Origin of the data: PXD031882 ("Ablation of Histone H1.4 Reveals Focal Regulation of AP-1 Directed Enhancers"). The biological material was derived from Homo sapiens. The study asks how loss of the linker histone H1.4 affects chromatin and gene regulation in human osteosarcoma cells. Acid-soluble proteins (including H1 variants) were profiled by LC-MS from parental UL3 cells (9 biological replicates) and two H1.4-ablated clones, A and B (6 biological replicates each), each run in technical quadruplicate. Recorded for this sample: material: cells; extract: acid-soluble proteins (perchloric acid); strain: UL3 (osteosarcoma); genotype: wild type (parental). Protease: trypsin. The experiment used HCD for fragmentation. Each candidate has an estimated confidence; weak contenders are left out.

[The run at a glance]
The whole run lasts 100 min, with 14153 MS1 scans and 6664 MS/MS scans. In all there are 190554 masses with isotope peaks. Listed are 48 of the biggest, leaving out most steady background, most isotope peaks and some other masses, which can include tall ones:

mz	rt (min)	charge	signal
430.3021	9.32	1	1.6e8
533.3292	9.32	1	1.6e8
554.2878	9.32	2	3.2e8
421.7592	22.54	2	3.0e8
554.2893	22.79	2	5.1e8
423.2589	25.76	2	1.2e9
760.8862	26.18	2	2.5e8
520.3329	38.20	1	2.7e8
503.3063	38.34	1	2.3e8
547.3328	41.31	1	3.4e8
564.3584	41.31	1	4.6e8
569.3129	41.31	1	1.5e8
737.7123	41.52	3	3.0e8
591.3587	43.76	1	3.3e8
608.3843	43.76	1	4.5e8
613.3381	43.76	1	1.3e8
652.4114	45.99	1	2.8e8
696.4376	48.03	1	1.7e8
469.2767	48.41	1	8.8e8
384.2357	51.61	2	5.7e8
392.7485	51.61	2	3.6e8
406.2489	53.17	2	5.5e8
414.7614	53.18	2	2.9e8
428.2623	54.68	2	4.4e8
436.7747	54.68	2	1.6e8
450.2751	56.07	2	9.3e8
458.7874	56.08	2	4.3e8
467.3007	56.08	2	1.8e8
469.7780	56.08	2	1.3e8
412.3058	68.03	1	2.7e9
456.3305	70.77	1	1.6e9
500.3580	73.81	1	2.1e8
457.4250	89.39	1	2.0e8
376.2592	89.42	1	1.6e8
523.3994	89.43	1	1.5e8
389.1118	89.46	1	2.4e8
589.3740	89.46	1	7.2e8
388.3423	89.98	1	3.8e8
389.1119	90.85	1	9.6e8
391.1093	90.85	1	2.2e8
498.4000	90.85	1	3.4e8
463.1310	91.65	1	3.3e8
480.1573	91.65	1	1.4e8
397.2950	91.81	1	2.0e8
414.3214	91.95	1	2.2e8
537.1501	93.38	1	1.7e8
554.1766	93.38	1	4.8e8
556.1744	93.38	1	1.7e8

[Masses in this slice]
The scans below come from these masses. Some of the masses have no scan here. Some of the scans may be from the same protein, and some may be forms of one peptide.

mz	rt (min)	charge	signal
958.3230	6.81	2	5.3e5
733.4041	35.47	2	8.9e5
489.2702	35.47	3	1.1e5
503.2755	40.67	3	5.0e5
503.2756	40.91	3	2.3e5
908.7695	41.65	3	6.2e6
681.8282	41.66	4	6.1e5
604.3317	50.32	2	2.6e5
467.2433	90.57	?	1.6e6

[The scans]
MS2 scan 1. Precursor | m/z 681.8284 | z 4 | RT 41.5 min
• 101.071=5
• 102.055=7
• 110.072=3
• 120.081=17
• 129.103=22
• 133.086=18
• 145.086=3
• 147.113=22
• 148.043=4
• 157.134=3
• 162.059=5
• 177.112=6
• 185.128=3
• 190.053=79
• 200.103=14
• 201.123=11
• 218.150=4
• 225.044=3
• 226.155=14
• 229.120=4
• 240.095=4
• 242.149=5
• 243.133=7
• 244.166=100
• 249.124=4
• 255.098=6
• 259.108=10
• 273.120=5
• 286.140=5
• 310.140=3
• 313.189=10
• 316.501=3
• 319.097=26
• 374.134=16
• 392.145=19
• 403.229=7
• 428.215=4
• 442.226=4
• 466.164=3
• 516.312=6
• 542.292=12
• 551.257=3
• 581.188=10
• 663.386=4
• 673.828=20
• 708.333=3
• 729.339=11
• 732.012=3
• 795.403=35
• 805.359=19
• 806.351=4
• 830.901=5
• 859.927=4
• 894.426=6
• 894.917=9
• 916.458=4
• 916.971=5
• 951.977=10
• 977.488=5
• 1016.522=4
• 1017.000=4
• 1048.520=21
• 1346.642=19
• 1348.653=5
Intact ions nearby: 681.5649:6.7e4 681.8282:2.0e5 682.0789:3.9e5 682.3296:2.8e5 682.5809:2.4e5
Peak labels: 147.113 y1, 244.166 y2, 894.426 y10, 1048.520 y12, 795.403 y17^2, 859.927 y18^2, 916.458 y19^2, 951.977 y20^2, 190.053 b1, 319.097 b2, 466.164 b3, 581.188 b4, 129.103 y1-18, 226.155 y2-18, 255.098 b2-64, 162.059 a1, 157.134 internal-AL-28, 185.128 internal-AL, 200.103 internal-GAA, 201.123 internal-DL-28, 229.120 internal-DL, 242.149 internal-LGA, 243.133 internal-LE, 286.140 internal-DLG, 313.189 internal-LGAA, 374.134 internal-EFD-18, 392.145 internal-EFD, 542.292 internal-PTSQK, 101.071 imm. Q, 102.055 imm. E, 110.072 imm. H, 120.081 imm. F
Match: (ac)-M(ox)EFDLGAALEPTSQKPGVGAGHGGDPK - strong, 90%
Source protein: Isoform 2 of Immortalization up-regulated protein (IMUP, Q9GZP8-2) (or a close relative)

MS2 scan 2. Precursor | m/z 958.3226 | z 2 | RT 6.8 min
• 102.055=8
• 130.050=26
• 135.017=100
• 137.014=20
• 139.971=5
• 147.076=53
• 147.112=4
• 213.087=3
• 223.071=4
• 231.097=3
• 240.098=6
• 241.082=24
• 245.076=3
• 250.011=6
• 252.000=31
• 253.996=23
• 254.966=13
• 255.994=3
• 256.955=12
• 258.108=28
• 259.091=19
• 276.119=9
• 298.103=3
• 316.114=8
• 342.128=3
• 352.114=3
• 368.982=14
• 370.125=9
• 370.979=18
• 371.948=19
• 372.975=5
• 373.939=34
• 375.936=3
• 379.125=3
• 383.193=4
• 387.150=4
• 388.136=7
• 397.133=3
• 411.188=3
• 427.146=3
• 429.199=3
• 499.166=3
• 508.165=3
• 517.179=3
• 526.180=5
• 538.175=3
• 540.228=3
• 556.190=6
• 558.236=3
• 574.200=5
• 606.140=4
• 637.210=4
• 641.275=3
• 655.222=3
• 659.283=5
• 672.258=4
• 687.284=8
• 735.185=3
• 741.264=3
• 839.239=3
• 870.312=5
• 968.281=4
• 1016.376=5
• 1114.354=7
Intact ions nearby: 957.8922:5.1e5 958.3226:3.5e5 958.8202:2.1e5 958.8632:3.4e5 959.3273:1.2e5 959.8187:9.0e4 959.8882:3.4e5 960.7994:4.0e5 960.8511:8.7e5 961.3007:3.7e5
Peak labels: nothing assigned
Match: unidentified

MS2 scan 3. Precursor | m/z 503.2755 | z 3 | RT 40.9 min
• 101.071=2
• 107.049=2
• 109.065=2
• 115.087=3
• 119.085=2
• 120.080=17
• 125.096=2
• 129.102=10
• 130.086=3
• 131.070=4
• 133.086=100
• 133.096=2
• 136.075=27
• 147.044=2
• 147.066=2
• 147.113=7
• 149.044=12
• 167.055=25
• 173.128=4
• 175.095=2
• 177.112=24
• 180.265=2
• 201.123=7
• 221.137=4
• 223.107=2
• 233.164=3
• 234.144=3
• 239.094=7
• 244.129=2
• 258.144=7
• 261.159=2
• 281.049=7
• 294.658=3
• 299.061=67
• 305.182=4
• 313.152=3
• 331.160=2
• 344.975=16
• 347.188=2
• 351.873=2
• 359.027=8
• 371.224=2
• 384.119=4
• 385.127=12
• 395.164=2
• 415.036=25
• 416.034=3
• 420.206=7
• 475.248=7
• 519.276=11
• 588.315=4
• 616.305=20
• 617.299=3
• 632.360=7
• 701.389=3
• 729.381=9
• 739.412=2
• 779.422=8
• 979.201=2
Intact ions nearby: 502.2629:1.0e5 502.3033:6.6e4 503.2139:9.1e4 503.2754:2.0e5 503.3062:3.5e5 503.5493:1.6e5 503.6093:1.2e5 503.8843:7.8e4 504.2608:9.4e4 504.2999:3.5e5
Peak labels: 147.113 y1, 234.144 y2, 305.182 y3, 420.206 y4, 519.276 y5, 632.360 y6, 779.422 y7, 616.305 b6, 729.381 b7, 129.102 y1-18, 130.086 y1-17, 701.389 a7, 120.080 imm. F
Match: SGRDSLIFLVDASK - very strong, 99%
Source protein: X-ray repair cross-complementing protein 6 (XRCC6, P12956)

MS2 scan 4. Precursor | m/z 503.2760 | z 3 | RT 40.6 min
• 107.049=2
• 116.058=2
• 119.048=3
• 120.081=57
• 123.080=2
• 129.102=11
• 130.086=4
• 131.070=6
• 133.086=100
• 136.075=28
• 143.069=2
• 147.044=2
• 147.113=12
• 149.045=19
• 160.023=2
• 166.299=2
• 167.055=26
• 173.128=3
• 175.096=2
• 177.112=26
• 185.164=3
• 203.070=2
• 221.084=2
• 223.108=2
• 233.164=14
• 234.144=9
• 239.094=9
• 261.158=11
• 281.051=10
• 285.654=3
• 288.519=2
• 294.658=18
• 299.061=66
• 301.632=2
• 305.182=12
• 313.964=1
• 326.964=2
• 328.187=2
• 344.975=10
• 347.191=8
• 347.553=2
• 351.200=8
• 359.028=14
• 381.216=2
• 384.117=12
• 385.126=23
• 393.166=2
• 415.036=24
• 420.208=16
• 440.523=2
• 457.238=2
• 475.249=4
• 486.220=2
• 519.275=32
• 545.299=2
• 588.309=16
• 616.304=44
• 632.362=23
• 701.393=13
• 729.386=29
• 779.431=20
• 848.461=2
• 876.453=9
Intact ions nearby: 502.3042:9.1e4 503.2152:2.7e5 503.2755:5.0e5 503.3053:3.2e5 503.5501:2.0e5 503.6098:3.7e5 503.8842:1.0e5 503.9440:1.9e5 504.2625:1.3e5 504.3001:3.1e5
Same precursor as scan 3 and at about the same time. Shared peaks include scan 3's b7, y1, y2, y3, y4, y5, y6 and y7.
Peak labels: 147.113 y1, 234.144 y2, 305.182 y3, 420.208 y4, 519.275 y5, 632.362 y6, 779.431 y7, 616.304 b6, 729.386 b7, 876.453 b8, 129.102 y1-18, 130.086 y1-17, 381.216 y7-18^2, 588.309 a6, 701.393 a7, 848.461 a8, 328.187 internal-LVD, 120.081 imm. F
Match: SGRDSLIFLVDASK - very strong, 99%
Source protein: X-ray repair cross-complementing protein 6 (XRCC6, P12956)

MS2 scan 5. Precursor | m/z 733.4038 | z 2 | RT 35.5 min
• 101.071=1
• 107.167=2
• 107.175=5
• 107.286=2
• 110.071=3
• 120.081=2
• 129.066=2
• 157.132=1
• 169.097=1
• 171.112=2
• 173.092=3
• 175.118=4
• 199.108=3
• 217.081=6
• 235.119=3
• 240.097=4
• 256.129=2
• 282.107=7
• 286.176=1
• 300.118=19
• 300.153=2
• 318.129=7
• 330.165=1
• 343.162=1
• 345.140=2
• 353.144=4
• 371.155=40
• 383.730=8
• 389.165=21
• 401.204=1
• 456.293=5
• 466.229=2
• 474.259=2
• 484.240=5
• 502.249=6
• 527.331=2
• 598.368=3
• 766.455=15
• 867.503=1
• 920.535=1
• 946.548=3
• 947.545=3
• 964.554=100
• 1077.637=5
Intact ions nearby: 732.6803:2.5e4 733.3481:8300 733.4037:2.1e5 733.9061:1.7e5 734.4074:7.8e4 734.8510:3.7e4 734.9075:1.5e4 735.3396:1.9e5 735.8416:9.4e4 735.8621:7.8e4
Peak labels: 175.118 y1, 456.293 y4, 527.331 y5, 598.368 y6, 766.455 y8, 383.730 y8^2, 867.503 y9, 964.554 y10, 1077.637 y11, 217.081 b2, 318.129 b3, 389.165 b4, 502.249 b5, 946.548 y10-18, 300.118 b3-18, 371.155 b4-18, 484.240 b5-18, 169.097 internal-PA, 171.112 internal-PT-28, 173.092 internal-TA, 199.108 internal-PT, 286.176 internal-TAL, 947.545 y10-18 iso1
Match: DTTALPTPAAAPAIR - very strong, 99%
Source protein: Isoform 2 of Immortalization up-regulated protein (IMUP, Q9GZP8-2)

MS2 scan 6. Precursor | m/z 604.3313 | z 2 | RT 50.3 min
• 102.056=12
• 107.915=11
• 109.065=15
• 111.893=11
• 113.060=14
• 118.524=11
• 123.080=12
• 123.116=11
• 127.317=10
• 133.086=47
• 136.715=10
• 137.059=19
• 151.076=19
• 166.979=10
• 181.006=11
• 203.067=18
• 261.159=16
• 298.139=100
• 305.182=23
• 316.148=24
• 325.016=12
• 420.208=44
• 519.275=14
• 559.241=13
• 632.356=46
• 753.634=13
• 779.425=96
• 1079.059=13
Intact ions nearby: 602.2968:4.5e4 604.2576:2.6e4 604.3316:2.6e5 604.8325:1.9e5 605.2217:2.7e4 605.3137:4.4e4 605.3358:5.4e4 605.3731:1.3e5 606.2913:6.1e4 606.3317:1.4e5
Against scan 3, the neutral mass is about 300.16 Da lighter. The peaks in common include that scan's y3, y4, y5, y6 and y7. Shifted by that mass: scan 3's b6 to 316.148 (b3 here).
Peak labels: 305.182 y3, 420.208 y4, 519.275 y5, 632.356 y6, 779.425 y7, 203.067 b2, 316.148 b3, 298.139 b3-18, 261.159 internal-IF
Match: DSLIFLVDASK - very strong, 99%
Source protein: X-ray repair cross-complementing protein 6 (XRCC6, P12956)

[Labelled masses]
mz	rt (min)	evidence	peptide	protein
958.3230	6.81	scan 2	not assigned	-
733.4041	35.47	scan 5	DTTALPTPAAAPAIR	IMUP
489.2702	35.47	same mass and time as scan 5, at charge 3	DTTALPTPAAAPAIR	IMUP
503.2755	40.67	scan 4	SGRDSLIFLVDASK	XRCC6
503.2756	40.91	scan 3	SGRDSLIFLVDASK	XRCC6
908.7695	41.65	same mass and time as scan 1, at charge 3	(ac)-M(ox)EFDLGAALEPTSQKPGVGAGHGGDPK	IMUP (or a close relative)
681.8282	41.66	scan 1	(ac)-M(ox)EFDLGAALEPTSQKPGVGAGHGGDPK	IMUP (or a close relative)
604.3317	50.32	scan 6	DSLIFLVDASK	XRCC6
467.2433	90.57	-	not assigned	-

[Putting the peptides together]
- Scans 1 and 5: 2 peptides of Isoform 2 of Immortalization up-regulated protein (IMUP, Q9GZP8-2). These scans cover residues 1-27 and 68-82 of its 85 residues. 1 of the peptides could also come from a close relative.
- Scans 3, 4 and 6: 2 peptides of X-ray repair cross-complementing protein 6 (XRCC6, P12956). These scans cover residues 33-46 of its 609 residues.